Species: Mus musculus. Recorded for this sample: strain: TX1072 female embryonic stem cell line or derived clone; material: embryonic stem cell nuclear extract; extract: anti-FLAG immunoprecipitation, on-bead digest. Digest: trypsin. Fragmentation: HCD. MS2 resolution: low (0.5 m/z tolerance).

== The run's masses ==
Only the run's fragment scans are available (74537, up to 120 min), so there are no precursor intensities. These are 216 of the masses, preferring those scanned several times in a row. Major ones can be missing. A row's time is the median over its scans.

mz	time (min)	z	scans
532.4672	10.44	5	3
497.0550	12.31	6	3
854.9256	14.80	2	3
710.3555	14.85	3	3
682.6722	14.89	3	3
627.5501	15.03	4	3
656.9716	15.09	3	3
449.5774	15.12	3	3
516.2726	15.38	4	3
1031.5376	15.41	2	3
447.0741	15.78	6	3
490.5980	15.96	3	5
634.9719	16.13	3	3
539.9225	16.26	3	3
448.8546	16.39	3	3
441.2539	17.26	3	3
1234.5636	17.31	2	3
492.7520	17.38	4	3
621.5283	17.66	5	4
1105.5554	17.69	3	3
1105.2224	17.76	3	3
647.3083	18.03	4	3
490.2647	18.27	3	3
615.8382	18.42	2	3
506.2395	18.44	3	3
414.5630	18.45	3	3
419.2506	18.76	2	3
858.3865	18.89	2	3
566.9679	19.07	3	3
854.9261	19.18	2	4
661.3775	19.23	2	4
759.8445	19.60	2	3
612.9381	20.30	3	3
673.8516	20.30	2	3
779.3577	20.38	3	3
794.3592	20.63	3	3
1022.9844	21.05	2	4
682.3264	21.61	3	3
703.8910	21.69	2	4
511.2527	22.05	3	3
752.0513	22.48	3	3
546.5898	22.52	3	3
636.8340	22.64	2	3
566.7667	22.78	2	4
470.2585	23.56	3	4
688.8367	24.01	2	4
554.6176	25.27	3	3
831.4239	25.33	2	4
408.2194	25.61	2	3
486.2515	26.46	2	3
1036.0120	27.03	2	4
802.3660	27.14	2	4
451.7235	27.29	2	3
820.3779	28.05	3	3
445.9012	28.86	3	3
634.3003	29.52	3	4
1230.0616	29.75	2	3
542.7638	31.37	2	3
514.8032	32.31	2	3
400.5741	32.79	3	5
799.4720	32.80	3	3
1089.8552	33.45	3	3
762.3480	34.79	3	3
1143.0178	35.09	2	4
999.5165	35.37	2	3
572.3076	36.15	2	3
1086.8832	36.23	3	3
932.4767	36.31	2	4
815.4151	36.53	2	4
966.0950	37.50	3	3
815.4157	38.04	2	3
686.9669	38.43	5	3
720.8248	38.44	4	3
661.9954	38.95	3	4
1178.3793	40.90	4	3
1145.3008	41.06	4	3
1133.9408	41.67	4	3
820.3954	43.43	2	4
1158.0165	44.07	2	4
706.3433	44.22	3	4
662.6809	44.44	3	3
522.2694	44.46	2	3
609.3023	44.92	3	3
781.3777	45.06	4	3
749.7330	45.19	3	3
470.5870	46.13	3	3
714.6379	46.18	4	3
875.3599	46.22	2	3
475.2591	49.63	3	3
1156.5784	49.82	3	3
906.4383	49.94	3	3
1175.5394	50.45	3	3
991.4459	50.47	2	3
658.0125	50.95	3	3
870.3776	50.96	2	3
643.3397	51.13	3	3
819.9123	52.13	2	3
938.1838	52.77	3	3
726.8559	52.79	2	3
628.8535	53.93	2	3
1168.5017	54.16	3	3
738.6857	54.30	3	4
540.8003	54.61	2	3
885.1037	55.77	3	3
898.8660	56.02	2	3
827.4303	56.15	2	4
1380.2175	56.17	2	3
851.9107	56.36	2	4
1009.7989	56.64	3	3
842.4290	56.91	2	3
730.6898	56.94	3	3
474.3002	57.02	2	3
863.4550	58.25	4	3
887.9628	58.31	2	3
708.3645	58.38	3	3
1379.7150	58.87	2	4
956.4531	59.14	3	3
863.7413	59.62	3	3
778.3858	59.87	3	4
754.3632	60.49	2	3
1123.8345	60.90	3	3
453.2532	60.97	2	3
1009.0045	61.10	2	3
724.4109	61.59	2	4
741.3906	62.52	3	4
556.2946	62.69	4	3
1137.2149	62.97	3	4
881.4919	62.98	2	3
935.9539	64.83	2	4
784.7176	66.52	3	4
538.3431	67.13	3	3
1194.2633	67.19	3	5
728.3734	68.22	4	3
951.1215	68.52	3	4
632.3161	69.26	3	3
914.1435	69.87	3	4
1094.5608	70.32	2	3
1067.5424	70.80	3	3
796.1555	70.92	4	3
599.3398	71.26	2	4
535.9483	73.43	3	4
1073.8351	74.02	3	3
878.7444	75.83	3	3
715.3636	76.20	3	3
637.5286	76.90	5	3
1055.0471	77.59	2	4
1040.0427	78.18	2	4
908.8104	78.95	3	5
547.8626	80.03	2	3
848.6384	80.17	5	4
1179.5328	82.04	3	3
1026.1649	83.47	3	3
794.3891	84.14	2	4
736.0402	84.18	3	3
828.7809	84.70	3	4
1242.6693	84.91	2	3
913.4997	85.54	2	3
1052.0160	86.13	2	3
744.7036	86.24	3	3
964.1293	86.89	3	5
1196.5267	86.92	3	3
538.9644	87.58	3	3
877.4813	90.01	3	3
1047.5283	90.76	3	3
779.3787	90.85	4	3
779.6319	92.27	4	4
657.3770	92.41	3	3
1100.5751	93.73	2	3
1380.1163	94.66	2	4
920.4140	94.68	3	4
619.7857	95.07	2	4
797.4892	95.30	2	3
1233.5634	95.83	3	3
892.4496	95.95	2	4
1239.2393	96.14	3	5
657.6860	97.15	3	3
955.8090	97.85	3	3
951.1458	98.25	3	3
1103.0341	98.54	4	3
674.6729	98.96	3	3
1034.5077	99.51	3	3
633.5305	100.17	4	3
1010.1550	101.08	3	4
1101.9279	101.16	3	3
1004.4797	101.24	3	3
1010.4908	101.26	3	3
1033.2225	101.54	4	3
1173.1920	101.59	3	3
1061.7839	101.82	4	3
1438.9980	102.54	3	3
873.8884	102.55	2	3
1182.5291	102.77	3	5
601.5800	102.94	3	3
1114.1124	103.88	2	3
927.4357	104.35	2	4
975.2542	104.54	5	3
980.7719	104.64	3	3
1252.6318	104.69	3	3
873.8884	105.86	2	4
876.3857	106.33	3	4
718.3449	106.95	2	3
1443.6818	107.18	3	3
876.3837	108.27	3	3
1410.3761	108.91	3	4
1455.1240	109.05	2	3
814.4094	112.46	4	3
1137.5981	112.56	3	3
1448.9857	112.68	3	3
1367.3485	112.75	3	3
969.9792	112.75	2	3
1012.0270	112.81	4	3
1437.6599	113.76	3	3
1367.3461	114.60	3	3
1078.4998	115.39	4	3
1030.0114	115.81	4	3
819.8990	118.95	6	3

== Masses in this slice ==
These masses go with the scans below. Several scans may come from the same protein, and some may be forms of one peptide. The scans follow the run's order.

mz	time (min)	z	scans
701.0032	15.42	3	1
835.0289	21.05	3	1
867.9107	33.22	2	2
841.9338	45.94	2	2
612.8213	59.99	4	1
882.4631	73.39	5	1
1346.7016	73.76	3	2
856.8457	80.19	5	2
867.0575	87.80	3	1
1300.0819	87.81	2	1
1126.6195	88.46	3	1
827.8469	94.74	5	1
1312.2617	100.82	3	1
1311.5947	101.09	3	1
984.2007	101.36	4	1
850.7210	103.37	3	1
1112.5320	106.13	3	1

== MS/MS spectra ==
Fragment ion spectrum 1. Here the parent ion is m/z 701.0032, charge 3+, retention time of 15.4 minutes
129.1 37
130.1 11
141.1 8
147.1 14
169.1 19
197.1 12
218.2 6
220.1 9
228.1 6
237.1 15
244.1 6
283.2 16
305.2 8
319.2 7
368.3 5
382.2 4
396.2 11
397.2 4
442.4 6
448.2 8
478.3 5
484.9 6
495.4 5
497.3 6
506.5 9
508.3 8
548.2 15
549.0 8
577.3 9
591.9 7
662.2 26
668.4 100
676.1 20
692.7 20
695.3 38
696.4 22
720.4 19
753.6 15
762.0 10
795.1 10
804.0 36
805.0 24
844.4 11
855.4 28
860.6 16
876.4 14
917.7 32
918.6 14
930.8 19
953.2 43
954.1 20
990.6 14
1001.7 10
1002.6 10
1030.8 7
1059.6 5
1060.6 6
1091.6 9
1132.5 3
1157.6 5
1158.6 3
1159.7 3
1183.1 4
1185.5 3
Annotated peaks:
* 147.1 = y1 +K
* 218.2 = y2 +A
* 305.2 = y3 +S
* 548.2 = y6 +AGD
* 720.4 = y8 +AT
* 876.4 = y10 +GV
* 990.6 = y11 +N
* 1091.6 = y12 +T
* 753.6 = y16^2
* 804.0 = y17^2 +T
* 860.6 = y18^2 +L
* 917.7 = y19^2 +N
* 953.2 = y20^2 +A
* 1001.7 = y21^2 +P
* 668.4 = y21^3
* 197.1 = b2 +VP
* 382.2 = b4 +AN
* 495.4 = b5 +L
* 129.1 = y1-18
* 795.1 = y17-18^2
* 478.3 = b5-17
* 855.4 = b9-18
* 169.1 = a2
* 695.3 = precursor-18^3
Possible peptides:
  VPANLTSSCHTNGVATAGDSAK, 99%
From: Inactive tyrosine-protein kinase PRAG1 (Prag1, Q571I4)

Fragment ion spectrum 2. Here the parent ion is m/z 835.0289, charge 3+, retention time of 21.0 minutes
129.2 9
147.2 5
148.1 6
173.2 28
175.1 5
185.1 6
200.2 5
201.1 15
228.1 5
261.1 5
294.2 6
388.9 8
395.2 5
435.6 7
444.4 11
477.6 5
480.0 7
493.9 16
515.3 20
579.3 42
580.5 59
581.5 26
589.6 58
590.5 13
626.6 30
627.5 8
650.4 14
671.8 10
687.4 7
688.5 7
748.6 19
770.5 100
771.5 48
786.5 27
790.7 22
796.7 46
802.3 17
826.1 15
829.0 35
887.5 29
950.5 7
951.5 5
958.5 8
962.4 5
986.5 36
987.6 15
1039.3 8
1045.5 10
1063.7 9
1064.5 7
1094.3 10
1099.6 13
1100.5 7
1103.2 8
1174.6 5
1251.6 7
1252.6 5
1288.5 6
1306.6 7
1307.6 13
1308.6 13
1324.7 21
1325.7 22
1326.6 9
Annotated peaks:
* 148.1 = y1 +E
* 261.1 = y2 +L
* 201.1 = b2 +TV
* 294.2 = b5^2 +ETR
* 887.5 = b8 +DGQ
* 444.4 = b8^2
* 986.5 = b9 +V
* 493.9 = b9^2
* 1099.6 = b10 +I
* 748.6 = b19^3
* 962.4 = y8-98
* 1306.6 = y11-98
* 1103.2 = y19-98^2
* 1324.7 = b12-18
* 1325.7 = b12-17
* 173.2 = a2
* 671.8 = b12^2 or b17^3
* 802.3 = precursor-98^3
* 829.0 = precursor-18^3
* 987.6 = b9 isotope
* 1100.5 = b10 isotope
* 1326.6 = b12-17 isotope
Possible peptides:
  TVETRDGQVINETS[Phospho]QHHDDLE, 80%
  TVETRDGQVINET[Phospho]SQHHDDLE, 10%
The fragments leave the site open.
From: Vimentin (Vim, P20152)

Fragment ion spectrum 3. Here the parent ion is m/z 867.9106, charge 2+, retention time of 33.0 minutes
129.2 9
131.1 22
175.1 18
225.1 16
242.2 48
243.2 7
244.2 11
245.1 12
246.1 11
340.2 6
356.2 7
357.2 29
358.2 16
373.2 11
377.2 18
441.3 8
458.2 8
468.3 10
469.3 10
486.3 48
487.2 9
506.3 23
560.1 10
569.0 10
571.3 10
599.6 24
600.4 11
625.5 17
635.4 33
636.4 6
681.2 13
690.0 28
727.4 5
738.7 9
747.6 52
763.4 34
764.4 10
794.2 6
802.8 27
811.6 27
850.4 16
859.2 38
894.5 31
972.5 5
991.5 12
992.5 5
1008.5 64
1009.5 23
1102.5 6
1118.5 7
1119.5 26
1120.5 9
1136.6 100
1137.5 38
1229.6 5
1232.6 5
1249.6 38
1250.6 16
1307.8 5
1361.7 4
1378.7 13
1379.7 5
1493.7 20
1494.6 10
Annotated peaks:
* 175.1 = y1 +R
* 377.2 = y3 +MA
* 506.3 = y4 +E
* 635.4 = y5 +E
* 763.4 = y6 +K
* 894.5 = y7 +M
* 1008.5 = y8 +N
* 1136.6 = y9 +Q
* 569.0 = y9^2
* 1249.6 = y10 +I
* 625.5 = y10^2
* 1378.7 = y11 +E
* 690.0 = y11^2
* 1493.7 = y12 +D
* 747.6 = y12^2
* 811.6 = y13^2 +Q
* 242.2 = b2 +LQ
* 357.2 = b3 +D
* 486.3 = b4 +E
* 727.4 = b6 +IQ
* 972.5 = b8 +NM
* 1229.6 = b10 +KE
* 991.5 = y8-17
* 1118.5 = y9-18
* 1119.5 = y9-17
* 1232.6 = y10-17
* 1361.7 = y11-17
* 225.1 = b2-17
* 340.2 = b3-17
* 468.3 = b4-18
* 458.2 = a4
* 571.3 = a5
* 859.2 = precursor-18^2
* 487.2 = b4 isotope
* 636.4 = y5 isotope
* 764.4 = y6 isotope
* 992.5 = y8-17 isotope
* 1009.5 = y8 isotope
* 1120.5 = y9-17 isotope
* 1137.5 = y9 isotope
* 1250.6 = y10 isotope
* 1379.7 = y11 isotope
* 1494.6 = y12 isotope
Possible peptides:
  LQDEIQNMKEEMAR, 99%
From: Vimentin (Vim, P20152)

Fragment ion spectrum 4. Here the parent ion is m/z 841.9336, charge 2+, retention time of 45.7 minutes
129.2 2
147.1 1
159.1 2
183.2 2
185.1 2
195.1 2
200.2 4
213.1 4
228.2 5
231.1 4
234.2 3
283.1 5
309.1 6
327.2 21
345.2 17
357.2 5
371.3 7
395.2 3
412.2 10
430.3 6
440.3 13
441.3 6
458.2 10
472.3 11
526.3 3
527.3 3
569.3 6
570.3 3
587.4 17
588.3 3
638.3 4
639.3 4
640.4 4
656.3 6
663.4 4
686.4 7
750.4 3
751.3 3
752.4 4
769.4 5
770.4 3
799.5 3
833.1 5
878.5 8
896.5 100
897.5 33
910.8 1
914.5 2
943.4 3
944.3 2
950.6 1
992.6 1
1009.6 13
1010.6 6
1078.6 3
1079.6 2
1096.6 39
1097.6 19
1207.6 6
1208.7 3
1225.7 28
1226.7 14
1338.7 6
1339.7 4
Annotated peaks:
* 147.1 = y1 +K
* 234.2 = y2 +S
* 371.3 = y3 +H
* 472.3 = y4 +T
* 686.4 = y6 +VD
* 799.5 = y7 +L
* 896.5 = y8 +P
* 1009.6 = y9 +L
* 1096.6 = y10 +S
* 1225.7 = y11 +E
* 1338.7 = y12 +L
* 231.1 = b2 +ET
* 345.2 = b3 +N
* 458.2 = b4 +L
* 129.2 = y1-18
* 878.5 = y8-18
* 992.6 = y9-17
* 1207.6 = y11-18
* 213.1 = b2-18
* 327.2 = b3-18
* 440.3 = b4-18
* 656.3 = b6-18
* 769.4 = b7-18
* 430.3 = a4
* 587.4 = y5 or b5
* 833.1 = precursor-18^2
* 897.5 = y8 isotope
* 1010.6 = y9 isotope
* 1097.6 = y10 isotope
* 1226.7 = y11 isotope
* 1339.7 = y12 isotope
Possible peptides:
  ETNLESLPLVDTHSK, 99%
From: Vimentin (Vim, P20152)

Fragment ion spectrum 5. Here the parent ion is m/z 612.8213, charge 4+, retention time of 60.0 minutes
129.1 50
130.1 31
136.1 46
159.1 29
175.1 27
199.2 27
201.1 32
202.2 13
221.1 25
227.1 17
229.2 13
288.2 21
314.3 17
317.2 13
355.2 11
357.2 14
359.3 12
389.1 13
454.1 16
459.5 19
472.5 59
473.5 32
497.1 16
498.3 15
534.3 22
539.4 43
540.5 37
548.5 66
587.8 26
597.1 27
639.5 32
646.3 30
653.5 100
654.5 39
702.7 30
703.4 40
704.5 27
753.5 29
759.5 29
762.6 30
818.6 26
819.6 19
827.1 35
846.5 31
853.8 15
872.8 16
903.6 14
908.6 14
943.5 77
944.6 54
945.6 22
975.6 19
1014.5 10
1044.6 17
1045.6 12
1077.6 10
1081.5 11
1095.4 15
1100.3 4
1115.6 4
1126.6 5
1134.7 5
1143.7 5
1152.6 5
Annotated peaks:
* 175.1 = y1 +R
* 646.3 = y5
* 759.5 = y6 +L
* 846.5 = y7 +S
* 943.5 = y8 +P
* 472.5 = y8^2
* 1044.6 = y9 +T
* 1143.7 = y10 +V
* 1095.4 = b11
* 548.5 = b11^2
* 597.1 = b12^2 +P
* 653.5 = b13^2 +L
* 702.7 = b14^2 +V
* 753.5 = b15^2 +T
* 639.5 = b19^3
* 1126.6 = y10-17
* 539.4 = b11-18^2
* 587.8 = b12-18^2
* 944.6 = y8 isotope
* 1045.6 = y9 isotope
Possible peptides:
  HSGAPREDSGTPLVTPSLLQMVR, 90%
From: NHS-like protein 3 (Nhsl3, A2A7S8)

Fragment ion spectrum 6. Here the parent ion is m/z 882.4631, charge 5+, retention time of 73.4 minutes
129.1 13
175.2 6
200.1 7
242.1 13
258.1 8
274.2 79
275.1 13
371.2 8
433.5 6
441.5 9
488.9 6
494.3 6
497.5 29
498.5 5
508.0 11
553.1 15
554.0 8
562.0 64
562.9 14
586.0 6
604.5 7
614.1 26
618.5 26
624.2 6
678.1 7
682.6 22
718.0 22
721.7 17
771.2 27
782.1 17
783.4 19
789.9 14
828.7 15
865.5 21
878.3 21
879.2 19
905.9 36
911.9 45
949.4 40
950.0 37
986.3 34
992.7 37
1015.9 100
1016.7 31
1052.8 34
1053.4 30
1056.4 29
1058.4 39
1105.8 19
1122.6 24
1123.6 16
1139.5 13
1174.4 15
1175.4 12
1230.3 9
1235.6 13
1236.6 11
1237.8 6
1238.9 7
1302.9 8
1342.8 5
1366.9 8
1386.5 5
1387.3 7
Annotated peaks:
* 175.2 = y1 +R
* 274.2 = y2 +V
* 508.0 = y9^2
* 614.1 = y11^2 +PD
* 678.1 = y12^2 +K
* 721.7 = y13^2 +S
* 771.2 = y14^2 +V
* 828.7 = y15^2 +D
* 878.3 = y16^2 +V
* 1056.4 = y19^2 +QID
* 1105.8 = y20^2 +V
* 1174.4 = y21^2 +H
* 1302.9 = y23^2 +EQ
* 1366.9 = y24^2 +Q
* 911.9 = y24^3
* 949.4 = y25^3 +I
* 1015.9 = y27^3 +AQ
* 1058.4 = y28^3 +Q
* 242.1 = b2 +KL
* 494.3 = b4 +HD
* 865.5 = b7 +EEI
* 433.5 = b7^2
* 497.5 = b8^2 +Q
* 1122.6 = b9 +E
* 562.0 = b9^2
* 1235.6 = b10 +L
* 618.5 = b10^2
* 682.6 = b11^2 +Q
* 718.0 = b12^2 +A
* 782.1 = b13^2 +Q
* 371.2 = y3-18
* 783.4 = y21^3 or y7-17
* 1123.6 = b9 isotope
* 1236.6 = b10 isotope
Possible peptides:
  KLHDEEIQELQAQIQEQHVQIDVDVSKPDLTAALRDVR picked at isotope +1, 55%
  KLHDEEIQELQAQIQEQHVQ[Deamidated]IDVDVSKPDLTAALRDVR, 10%
  KLHDEEIQELQAQIQEQ[Deamidated]HVQIDVDVSKPDLTAALRDVR, 5%
  KLHDEEIQELQAQIQ[Deamidated]EQHVQIDVDVSKPDLTAALRDVR, 5%
From: Vimentin (Vim, P20152), if the peptide is right

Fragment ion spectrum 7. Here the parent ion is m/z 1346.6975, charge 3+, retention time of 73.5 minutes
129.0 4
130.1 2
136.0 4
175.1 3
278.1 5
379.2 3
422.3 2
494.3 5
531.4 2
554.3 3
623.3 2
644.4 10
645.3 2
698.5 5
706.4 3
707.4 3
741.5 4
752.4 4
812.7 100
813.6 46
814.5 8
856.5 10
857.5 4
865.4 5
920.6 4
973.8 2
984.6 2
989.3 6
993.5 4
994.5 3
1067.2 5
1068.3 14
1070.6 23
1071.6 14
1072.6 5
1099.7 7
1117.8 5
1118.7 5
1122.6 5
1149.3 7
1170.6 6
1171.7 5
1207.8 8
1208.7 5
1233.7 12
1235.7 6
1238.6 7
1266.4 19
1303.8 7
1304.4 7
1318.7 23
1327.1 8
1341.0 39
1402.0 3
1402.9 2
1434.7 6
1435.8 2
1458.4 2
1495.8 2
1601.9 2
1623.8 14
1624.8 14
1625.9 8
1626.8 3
Annotated peaks:
* 175.1 = y1 +R
* 531.4 = y5
* 644.4 = y6 +L
* 856.5 = y8 +PD
* 984.6 = y9 +K
* 1071.6 = y10 +S
* 1170.6 = y11 +V
* 920.6 = y17^2
* 1117.8 = y20^2 +EQH
* 1458.4 = y26^2
* 1266.4 = y33^3
* 379.2 = b3 +KLH
* 494.3 = b4 +D
* 623.3 = b5 +E
* 752.4 = b6 +E
* 865.4 = b7 +I
* 993.5 = b8 +Q
* 1122.6 = b9 +E
* 1235.7 = b10 +L
* 1434.7 = b12 +QA
* 1099.7 = b18^2
* 1327.1 = b22^2
* 645.3 = y6 isotope
* 857.5 = y8 isotope
* 994.5 = b8 isotope
* 1072.6 = y10 isotope
* 1171.7 = y11 isotope
* 1435.8 = b12 isotope
Possible peptides:
  KLHDEEIQELQAQIQEQHVQIDVDVSKPDLTAALR picked at isotope +1, 30%
  KLHDEEIQELQ[Deamidated]AQIQEQHVQIDVDVSKPDLTAALR, 20%
  KLHDEEIQELQAQIQ[Deamidated]EQHVQIDVDVSKPDLTAALR, 15%
  KLHDEEIQELQAQIQEQ[Deamidated]HVQIDVDVSKPDLTAALR, 10%
From: Vimentin (Vim, P20152), if the peptide is right

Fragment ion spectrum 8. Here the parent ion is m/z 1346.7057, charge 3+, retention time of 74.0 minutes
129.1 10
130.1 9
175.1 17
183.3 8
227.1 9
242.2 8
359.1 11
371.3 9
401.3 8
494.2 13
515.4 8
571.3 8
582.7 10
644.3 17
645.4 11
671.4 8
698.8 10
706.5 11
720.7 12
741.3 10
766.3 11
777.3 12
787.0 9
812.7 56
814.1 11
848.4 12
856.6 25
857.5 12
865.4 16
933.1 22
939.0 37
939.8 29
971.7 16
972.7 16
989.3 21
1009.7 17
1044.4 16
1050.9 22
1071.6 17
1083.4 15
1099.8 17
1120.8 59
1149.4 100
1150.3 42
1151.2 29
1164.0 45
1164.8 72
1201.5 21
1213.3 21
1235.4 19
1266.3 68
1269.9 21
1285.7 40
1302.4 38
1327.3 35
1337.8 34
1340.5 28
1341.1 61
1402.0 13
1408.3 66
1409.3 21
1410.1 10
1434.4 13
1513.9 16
Annotated peaks:
* 175.1 = y1 +R
* 359.1 = y3 +AL
* 644.3 = y6 +LTA
* 856.6 = y8 +PD
* 1071.6 = y10 +SK
* 1285.7 = y12 +DV
* 989.3 = y18^2
* 1302.4 = y23^2
* 1337.8 = y24^2 +A
* 1402.0 = y25^2 +Q
* 972.7 = y26^3 +L
* 1266.3 = y33^3
* 242.2 = b2 +KL
* 494.2 = b4 +HD
* 865.4 = b7 +EEI
* 1235.4 = b10 +QEL
* 1099.8 = b18^2
* 1149.4 = b19^2 +V
* 1213.3 = b20^2 +Q
* 1269.9 = b21^2 +I
* 1327.3 = b22^2 +D
* 1434.4 = b24^2 +VD
* 1513.9 = y27-18^2
* 848.4 = b7-17
* 1340.5 = precursor-18^3
* 857.5 = y8 isotope
Possible peptides:
  KLHDEEIQELQAQIQEQHVQIDVDVSKPDLTAALR picked at isotope +1, 90%
From: Vimentin (Vim, P20152)

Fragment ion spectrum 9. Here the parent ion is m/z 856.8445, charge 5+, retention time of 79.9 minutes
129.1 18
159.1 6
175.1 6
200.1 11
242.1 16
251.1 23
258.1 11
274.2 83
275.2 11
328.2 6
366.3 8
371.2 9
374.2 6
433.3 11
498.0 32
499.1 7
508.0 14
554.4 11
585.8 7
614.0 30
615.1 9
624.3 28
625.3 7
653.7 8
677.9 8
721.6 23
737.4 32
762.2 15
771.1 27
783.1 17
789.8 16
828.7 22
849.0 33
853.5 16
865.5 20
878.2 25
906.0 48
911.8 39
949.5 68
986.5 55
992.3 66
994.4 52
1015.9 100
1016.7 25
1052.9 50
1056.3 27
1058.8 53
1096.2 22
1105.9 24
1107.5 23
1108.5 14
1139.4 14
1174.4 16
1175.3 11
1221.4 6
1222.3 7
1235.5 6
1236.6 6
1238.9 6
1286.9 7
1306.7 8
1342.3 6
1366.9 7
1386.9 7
Annotated peaks:
* 175.1 = y1 +R
* 274.2 = y2 +V
* 508.0 = y9^2
* 614.0 = y11^2 +PD
* 677.9 = y12^2 +K
* 721.6 = y13^2 +S
* 771.1 = y14^2 +V
* 828.7 = y15^2 +D
* 878.2 = y16^2 +V
* 992.3 = y18^2 +ID
* 1056.3 = y19^2 +Q
* 1105.9 = y20^2 +V
* 1174.4 = y21^2 +H
* 783.1 = y21^3
* 1366.9 = y24^2 +QEQ
* 911.8 = y24^3
* 949.5 = y25^3 +I
* 1015.9 = y27^3 +AQ
* 1096.2 = y29^3 +LQ
* 1139.4 = y30^3 +E
* 251.1 = b2 +LH
* 366.3 = b3 +D
* 624.3 = b5 +EE
* 737.4 = b6 +I
* 865.5 = b7 +Q
* 433.3 = b7^2
* 994.4 = b8 +E
* 498.0 = b8^2
* 1107.5 = b9 +L
* 554.4 = b9^2
* 1235.5 = b10 +Q
* 1306.7 = b11 +A
* 653.7 = b11^2
* 371.2 = y3-18
* 625.3 = b5 isotope
* 1108.5 = b9 isotope
* 1236.6 = b10 isotope
Possible peptides:
  LHDEEIQELQAQIQEQHVQIDVDVSKPDLTAALRDVR picked at isotope +1, 70%
From: Vimentin (Vim, P20152), if the peptide is right

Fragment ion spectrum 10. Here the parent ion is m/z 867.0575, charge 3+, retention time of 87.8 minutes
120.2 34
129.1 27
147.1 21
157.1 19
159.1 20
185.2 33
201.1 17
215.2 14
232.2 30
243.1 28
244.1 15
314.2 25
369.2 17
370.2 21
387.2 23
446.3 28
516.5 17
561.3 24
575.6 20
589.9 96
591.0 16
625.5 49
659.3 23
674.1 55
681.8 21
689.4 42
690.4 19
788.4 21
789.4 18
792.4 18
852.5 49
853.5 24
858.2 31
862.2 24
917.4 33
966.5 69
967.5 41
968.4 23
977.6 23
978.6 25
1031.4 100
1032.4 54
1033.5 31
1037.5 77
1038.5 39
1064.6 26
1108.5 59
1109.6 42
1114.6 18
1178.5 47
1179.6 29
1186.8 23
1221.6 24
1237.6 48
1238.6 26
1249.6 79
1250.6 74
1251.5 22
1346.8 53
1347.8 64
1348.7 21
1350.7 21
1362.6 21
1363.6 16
Annotated peaks:
* 232.2 = y2 +GR
* 446.3 = y4 +TI
* 561.3 = y5 +D
* 689.4 = y6 +Q
* 852.5 = y7 +Y
* 966.5 = y8 +N
* 1037.5 = y9 +A
* 1108.5 = y10 +A
* 1237.6 = y11 +E
* 1350.7 = y12 +L
* 243.1 = b2 +[Gln->pyro-Glu]-QM
* 659.3 = b5 +REM
* 788.4 = b6 +E
* 917.4 = b7 +E
* 1031.4 = b8 +N
* 516.5 = b8^2
* 1178.5 = b9 +F
* 589.9 = b9^2
* 1249.6 = b10 +A
* 625.5 = b10^2
* 1362.6 = b11 +L
* 681.8 = b11^2
* 157.1 = y1-18
* 1221.6 = a10
* 215.2 = a2 or y2-17
* 120.2 = imm(F)
* 690.4 = y6 isotope
* 853.5 = y7 isotope
* 967.5 = y8 isotope
* 1032.4 = b8 isotope
* 1038.5 = y9 isotope
* 1109.6 = y10 isotope
* 1179.6 = b9 isotope
* 1238.6 = y11 isotope
* 1250.6 = b10 isotope
* 1363.6 = b11 isotope
Possible peptides:
  [Gln->pyro-Glu]-QMREMEENFALEAANYQDTIGR, 99%
From: Vimentin (Vim, P20152)

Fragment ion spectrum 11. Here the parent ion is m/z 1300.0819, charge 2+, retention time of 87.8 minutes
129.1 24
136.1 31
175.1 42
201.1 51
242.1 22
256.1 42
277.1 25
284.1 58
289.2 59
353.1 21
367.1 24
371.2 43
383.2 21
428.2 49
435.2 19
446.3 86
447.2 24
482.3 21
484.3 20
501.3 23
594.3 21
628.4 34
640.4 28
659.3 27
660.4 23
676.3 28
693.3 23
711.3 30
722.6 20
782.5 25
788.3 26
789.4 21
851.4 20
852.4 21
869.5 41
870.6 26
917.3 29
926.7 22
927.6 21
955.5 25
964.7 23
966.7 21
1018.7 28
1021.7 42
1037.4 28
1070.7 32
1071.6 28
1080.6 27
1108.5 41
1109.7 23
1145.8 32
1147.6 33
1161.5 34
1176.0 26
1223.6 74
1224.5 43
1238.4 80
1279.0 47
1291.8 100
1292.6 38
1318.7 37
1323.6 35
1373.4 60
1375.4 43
Same neutral mass as scan 10, at another charge and at about the same time. Shared peaks include that scan's b5, b6, b7, y4, y7, y9 and y10.
Annotated peaks:
* 175.1 = y1 +R
* 446.3 = y4 +TIG
* 852.4 = y7 +YQD
* 1037.4 = y9 +AN
* 1108.5 = y10 +A
* 711.3 = y13^2 +ALE
* 659.3 = b5
* 788.3 = b6 +E
* 917.3 = b7 +E
* 1161.5 = b9-17
* 371.2 = a3
* 136.1 = imm(Y)
* 447.2 = y4 isotope
* 1109.7 = y10 isotope
Possible peptides:
  [Gln->pyro-Glu]-QMREMEENFALEAANYQDTIGR, 99%
From: Vimentin (Vim, P20152)

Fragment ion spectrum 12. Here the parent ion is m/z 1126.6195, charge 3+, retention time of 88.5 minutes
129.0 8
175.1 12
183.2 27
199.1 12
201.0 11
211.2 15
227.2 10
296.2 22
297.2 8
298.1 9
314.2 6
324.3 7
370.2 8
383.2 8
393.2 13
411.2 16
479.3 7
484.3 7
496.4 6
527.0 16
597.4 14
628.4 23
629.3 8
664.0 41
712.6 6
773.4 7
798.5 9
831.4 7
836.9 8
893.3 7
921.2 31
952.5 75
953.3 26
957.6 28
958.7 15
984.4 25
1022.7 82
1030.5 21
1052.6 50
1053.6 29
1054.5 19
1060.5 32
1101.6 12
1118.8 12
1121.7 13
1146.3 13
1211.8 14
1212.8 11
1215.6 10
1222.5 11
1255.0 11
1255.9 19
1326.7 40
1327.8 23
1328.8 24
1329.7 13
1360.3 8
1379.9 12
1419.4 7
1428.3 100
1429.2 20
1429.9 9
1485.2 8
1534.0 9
Annotated peaks:
* 175.1 = y1 +R
* 628.4 = y5
* 1052.6 = y9
* 1211.8 = y21^2
* 1255.0 = y22^2 +S
* 1328.8 = y23^2 +F
* 952.5 = y25^3 +PT
* 1022.7 = y27^3 +PL
* 201.0 = b2 +IS
* 314.2 = b3 +L
* 411.2 = b4 +P
* 183.2 = b2-18
* 296.2 = b3-18
* 393.2 = b4-18
* 383.2 = a4
* 496.4 = a5
* 527.0 = y9^2 or y4
* 629.3 = y5 isotope
* 1053.6 = y9 isotope
Possible peptides:
  ISLPLPTFSSLNLRETNLESLPLVDTHSKR, 90%
From: Vimentin (Vim, P20152)

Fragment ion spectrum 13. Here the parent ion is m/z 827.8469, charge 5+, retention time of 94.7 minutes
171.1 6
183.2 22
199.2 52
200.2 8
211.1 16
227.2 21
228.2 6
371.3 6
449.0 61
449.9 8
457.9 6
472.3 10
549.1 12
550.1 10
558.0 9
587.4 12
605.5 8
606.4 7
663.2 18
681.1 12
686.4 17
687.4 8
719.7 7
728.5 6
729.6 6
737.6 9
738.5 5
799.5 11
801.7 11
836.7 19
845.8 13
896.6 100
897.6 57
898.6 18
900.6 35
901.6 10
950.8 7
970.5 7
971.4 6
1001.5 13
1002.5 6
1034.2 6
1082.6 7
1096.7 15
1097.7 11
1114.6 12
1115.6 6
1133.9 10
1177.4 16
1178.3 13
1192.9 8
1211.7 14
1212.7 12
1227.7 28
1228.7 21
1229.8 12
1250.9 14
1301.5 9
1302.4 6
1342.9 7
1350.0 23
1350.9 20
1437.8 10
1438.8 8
Against scan 4, this peptide measures about 2452.35 Da heavier. The peaks in common include that scan's y3, y4, y6, y7, y8 and y10.
Annotated peaks:
* 371.3 = y3 +HSK
* 472.3 = y4 +T
* 587.4 = y5 +D
* 686.4 = y6 +V
* 799.5 = y7 +L
* 896.6 = y8 +P
* 449.0 = y8^2
* 1096.7 = y10 +SL
* 1133.9 = y20^2
* 1177.4 = y21^2 +S
* 1250.9 = y22^2 +F
* 1350.0 = y24^2 +PT
* 900.6 = y24^3
* 227.2 = b2 +LL
* 457.9 = b8^2
* 1114.6 = b10 +IS
* 558.0 = b10^2
* 1227.7 = b11 +L
* 663.2 = b12^2 +P
* 1437.8 = b13 +L
* 719.7 = b13^2
* 199.2 = a2
* 1301.5 = y23^2 or b35^3
* 687.4 = y6 isotope
* 897.6 = y8 isotope
* 1097.7 = y10 isotope
* 1115.6 = b10 isotope
* 1228.7 = b11 isotope
* 1438.8 = b13 isotope
Possible peptides:
  LLEGEESRISLPLPTFSSLNLRETNLESLPLVDTHSK, 99%
From: Vimentin (Vim, P20152)

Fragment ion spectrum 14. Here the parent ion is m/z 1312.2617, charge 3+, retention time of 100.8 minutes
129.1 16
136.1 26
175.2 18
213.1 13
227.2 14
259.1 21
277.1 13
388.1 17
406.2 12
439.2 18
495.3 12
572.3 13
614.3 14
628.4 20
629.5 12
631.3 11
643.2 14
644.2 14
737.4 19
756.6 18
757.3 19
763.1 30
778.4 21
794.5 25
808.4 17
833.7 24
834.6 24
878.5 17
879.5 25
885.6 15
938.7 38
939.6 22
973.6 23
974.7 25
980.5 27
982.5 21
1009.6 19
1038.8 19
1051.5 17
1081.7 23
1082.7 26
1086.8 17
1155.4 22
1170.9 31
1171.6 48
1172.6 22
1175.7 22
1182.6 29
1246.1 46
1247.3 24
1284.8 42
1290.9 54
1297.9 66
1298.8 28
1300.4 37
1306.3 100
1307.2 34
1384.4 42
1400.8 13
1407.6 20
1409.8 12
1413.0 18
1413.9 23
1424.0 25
Annotated peaks:
* 175.2 = y1 +R
* 763.1 = y6
* 974.7 = y16^2
* 1081.7 = y18^2 +TI
* 1284.8 = y21^2 +YED
* 1413.0 = y24^2 +AAN
* 277.1 = b2 +EM[Oxidation]
* 406.2 = b3 +E
* 980.5 = b8
* 259.1 = b2-18
* 388.1 = b3-18
* 1306.3 = precursor-18^3
* 136.1 = imm(Y)
Possible peptides:
  EM[Oxidation]EENFALEAANYEDTIGRLQDEIQNMKEEMAR picked at isotope +1, 85%
From: Vimentin (Vim, P20152) (or a close relative)

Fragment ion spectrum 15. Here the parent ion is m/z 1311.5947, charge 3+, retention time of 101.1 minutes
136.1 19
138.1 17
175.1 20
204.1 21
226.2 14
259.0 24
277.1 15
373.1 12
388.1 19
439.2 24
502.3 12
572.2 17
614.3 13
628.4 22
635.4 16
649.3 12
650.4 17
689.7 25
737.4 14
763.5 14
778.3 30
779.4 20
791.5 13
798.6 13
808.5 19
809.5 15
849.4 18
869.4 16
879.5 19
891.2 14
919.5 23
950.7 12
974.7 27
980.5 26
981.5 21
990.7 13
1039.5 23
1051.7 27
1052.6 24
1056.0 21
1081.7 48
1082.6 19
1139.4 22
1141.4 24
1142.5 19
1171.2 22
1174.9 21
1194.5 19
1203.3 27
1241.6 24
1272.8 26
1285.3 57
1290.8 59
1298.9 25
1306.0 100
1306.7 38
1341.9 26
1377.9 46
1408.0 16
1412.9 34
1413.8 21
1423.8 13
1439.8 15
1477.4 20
Compared with scan 3, this peptide measures about 2197.96 Da heavier. Recurring here: that scan's y1, y5 and y6.
Annotated peaks:
* 175.1 = y1 +R
* 635.4 = y5
* 763.5 = y6 +K
* 974.7 = y16^2
* 1081.7 = y18^2 +TI
* 1139.4 = y19^2 +D
* 1203.3 = y20^2 +Q
* 1341.9 = y22^2 +NY
* 1412.9 = y24^2 +AA
* 1477.4 = y25^2 +E
* 277.1 = b2 +EM[Oxidation]
* 649.3 = b5 +EEN
* 980.5 = b8 +FAL
* 259.0 = b2-18
* 388.1 = b3-18
* 778.3 = b6-18
* 1306.0 = precursor-18^3
* 136.1 = imm(Y)
Possible peptides:
  EM[Oxidation]EENFALEAANYQDTIGRLQDEIQNMKEEMAR, 90%
From: Vimentin (Vim, P20152)

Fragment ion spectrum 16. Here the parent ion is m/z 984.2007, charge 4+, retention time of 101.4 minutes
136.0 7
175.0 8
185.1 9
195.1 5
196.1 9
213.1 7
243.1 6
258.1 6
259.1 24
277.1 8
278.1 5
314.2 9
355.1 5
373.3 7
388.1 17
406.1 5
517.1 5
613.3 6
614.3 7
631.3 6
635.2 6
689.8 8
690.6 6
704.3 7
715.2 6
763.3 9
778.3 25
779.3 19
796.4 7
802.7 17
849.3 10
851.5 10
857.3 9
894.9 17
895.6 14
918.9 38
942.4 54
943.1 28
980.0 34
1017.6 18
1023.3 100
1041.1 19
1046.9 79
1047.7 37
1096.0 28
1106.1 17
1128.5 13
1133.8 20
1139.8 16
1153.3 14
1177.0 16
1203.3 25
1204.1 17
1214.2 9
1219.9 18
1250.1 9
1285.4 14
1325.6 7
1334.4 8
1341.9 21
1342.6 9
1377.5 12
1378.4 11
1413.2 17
Relative to scan 3, this peptide measures about 2198.97 Da heavier. The peaks in common include scan 3's y1, y5, y6 and y11^2.
Annotated peaks:
* 175.0 = y1 +R
* 635.2 = y5
* 763.3 = y6 +K
* 689.8 = y11^2
* 1285.4 = y21^2
* 857.3 = y21^3
* 1341.9 = y22^2 +N
* 1377.5 = y23^2 +A
* 918.9 = y23^3
* 1413.2 = y24^2 +A
* 942.4 = y24^3
* 1023.3 = y26^3 +LE
* 1046.9 = y27^3 +A
* 1096.0 = y28^3 +F
* 1177.0 = y30^3 +EN
* 277.1 = b2 +EM[Oxidation]
* 406.1 = b3 +E
* 796.4 = b6 +ENF
* 259.1 = b2-18
* 388.1 = b3-18
* 517.1 = b4-18
* 631.3 = b5-18
* 778.3 = b6-18
* 849.3 = b7-18
* 1334.4 = b23-18^2 or b23-17^2
* 980.0 = precursor-18^4
* 136.0 = imm(Y)
Possible peptides:
  EM[Oxidation]EENFALEAANYEDTIGRLQDEIQNMKEEMAR, 80%
  EM[Oxidation]EENFALEAANYQDTIGRLQDEIQNMKEEMAR picked at isotope +1, 10%
The fragments do not clearly separate these candidates.
From: Vimentin (Vim, P20152) (or a close relative), if the peptide is right

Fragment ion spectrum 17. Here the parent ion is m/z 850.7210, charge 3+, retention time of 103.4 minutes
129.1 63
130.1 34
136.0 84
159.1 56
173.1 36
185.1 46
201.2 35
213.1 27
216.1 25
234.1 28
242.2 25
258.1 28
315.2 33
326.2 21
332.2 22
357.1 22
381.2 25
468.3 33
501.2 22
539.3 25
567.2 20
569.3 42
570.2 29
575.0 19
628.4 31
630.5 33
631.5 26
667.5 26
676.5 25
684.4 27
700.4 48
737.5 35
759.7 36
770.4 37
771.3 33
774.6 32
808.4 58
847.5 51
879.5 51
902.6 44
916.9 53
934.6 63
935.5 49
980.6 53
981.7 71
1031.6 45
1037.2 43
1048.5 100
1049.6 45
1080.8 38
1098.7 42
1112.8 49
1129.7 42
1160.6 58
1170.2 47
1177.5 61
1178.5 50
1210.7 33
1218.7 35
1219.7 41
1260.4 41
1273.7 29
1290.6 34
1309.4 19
Annotated peaks: nothing assigned
Possible peptides: no confident match

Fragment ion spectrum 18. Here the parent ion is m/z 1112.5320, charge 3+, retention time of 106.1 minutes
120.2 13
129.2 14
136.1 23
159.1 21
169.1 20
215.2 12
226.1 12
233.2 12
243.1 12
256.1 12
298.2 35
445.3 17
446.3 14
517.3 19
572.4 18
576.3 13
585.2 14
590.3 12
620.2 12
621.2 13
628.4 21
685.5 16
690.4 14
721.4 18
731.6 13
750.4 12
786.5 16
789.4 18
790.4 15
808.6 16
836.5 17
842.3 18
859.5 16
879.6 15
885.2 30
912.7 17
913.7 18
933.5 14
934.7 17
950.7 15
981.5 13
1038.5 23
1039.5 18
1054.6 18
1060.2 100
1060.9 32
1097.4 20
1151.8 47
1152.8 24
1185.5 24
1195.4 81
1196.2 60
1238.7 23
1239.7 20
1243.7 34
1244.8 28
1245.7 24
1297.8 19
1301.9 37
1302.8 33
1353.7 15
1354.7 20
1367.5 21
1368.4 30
Annotated peaks:
* 721.4 = y6
* 836.5 = y7 +D
* 1038.5 = y9 +SD
* 1238.7 = y11 +SL
* 620.2 = y11^2
* 1353.7 = y12 +D
* 885.2 = y16^2
* 628.4 = y17^3 +I
* 1195.4 = y22^2
* 1301.9 = y24^2 +NV
* 1367.5 = y25^2 +M
* 1060.2 = y29^3
* 159.1 = b2 +SA
* 256.1 = b3 +P
* 129.2 = y1-18
* 933.5 = y8-18
* 585.2 = b6-18
* 1151.8 = y21^2 or y10
* 120.2 = imm(F)
* 1039.5 = y9 isotope
* 1239.7 = y11 isotope
Possible peptides:
  SAPAEFMNVSGESFISSQLDSLSDDFTGLRK, 90%
From: Integrator complex subunit 6-like (Ints6l, Q8BND4)

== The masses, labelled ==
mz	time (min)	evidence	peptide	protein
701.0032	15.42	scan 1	VPANLTSSCHTNGVATAGDSAK	Prag1
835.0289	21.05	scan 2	TVETRDGQVINETS[Phospho]QHHDDLE (site uncertain)	Vim
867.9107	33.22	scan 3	LQDEIQNMKEEMAR	Vim
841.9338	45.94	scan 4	ETNLESLPLVDTHSK	Vim
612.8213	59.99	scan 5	HSGAPREDSGTPLVTPSLLQMVR	Nhsl3
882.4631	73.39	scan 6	KLHDEEIQELQAQIQEQHVQIDVDVSKPDLTAALRDVR picked at isotope +1 (uncertain)	Vim, if the peptide is right
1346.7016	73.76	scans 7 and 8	KLHDEEIQELQAQIQEQHVQIDVDVSKPDLTAALR picked at isotope +1	Vim
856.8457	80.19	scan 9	LHDEEIQELQAQIQEQHVQIDVDVSKPDLTAALRDVR picked at isotope +1 (uncertain)	Vim, if the peptide is right
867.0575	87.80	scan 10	[Gln->pyro-Glu]-QMREMEENFALEAANYQDTIGR	Vim
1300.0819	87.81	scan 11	[Gln->pyro-Glu]-QMREMEENFALEAANYQDTIGR	Vim
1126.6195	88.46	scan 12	ISLPLPTFSSLNLRETNLESLPLVDTHSKR	Vim
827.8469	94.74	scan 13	LLEGEESRISLPLPTFSSLNLRETNLESLPLVDTHSK	Vim
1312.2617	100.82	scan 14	EM[Oxidation]EENFALEAANYEDTIGRLQDEIQNMKEEMAR picked at isotope +1	Vim (or a close relative)
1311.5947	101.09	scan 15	EM[Oxidation]EENFALEAANYQDTIGRLQDEIQNMKEEMAR	Vim
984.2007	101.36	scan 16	EM[Oxidation]EENFALEAANYEDTIGRLQDEIQNMKEEMAR (uncertain)	Vim (or a close relative), if the peptide is right
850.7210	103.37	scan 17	no label	-
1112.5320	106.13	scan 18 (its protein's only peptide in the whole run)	SAPAEFMNVSGESFISSQLDSLSDDFTGLRK	Ints6l (rests on one peptide)

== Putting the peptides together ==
- Scans 2, 3, 4, 8, 10, 11, 12, 13, 14 and 15: 9 peptides of Vimentin (Vim, P20152). These scans cover residues 236-270, 343-378, 403-440 and 446-466 of its 466 residues. 1 of the peptides could also come from a close relative. Scans 6, 7, 9 and 16 may belong here too.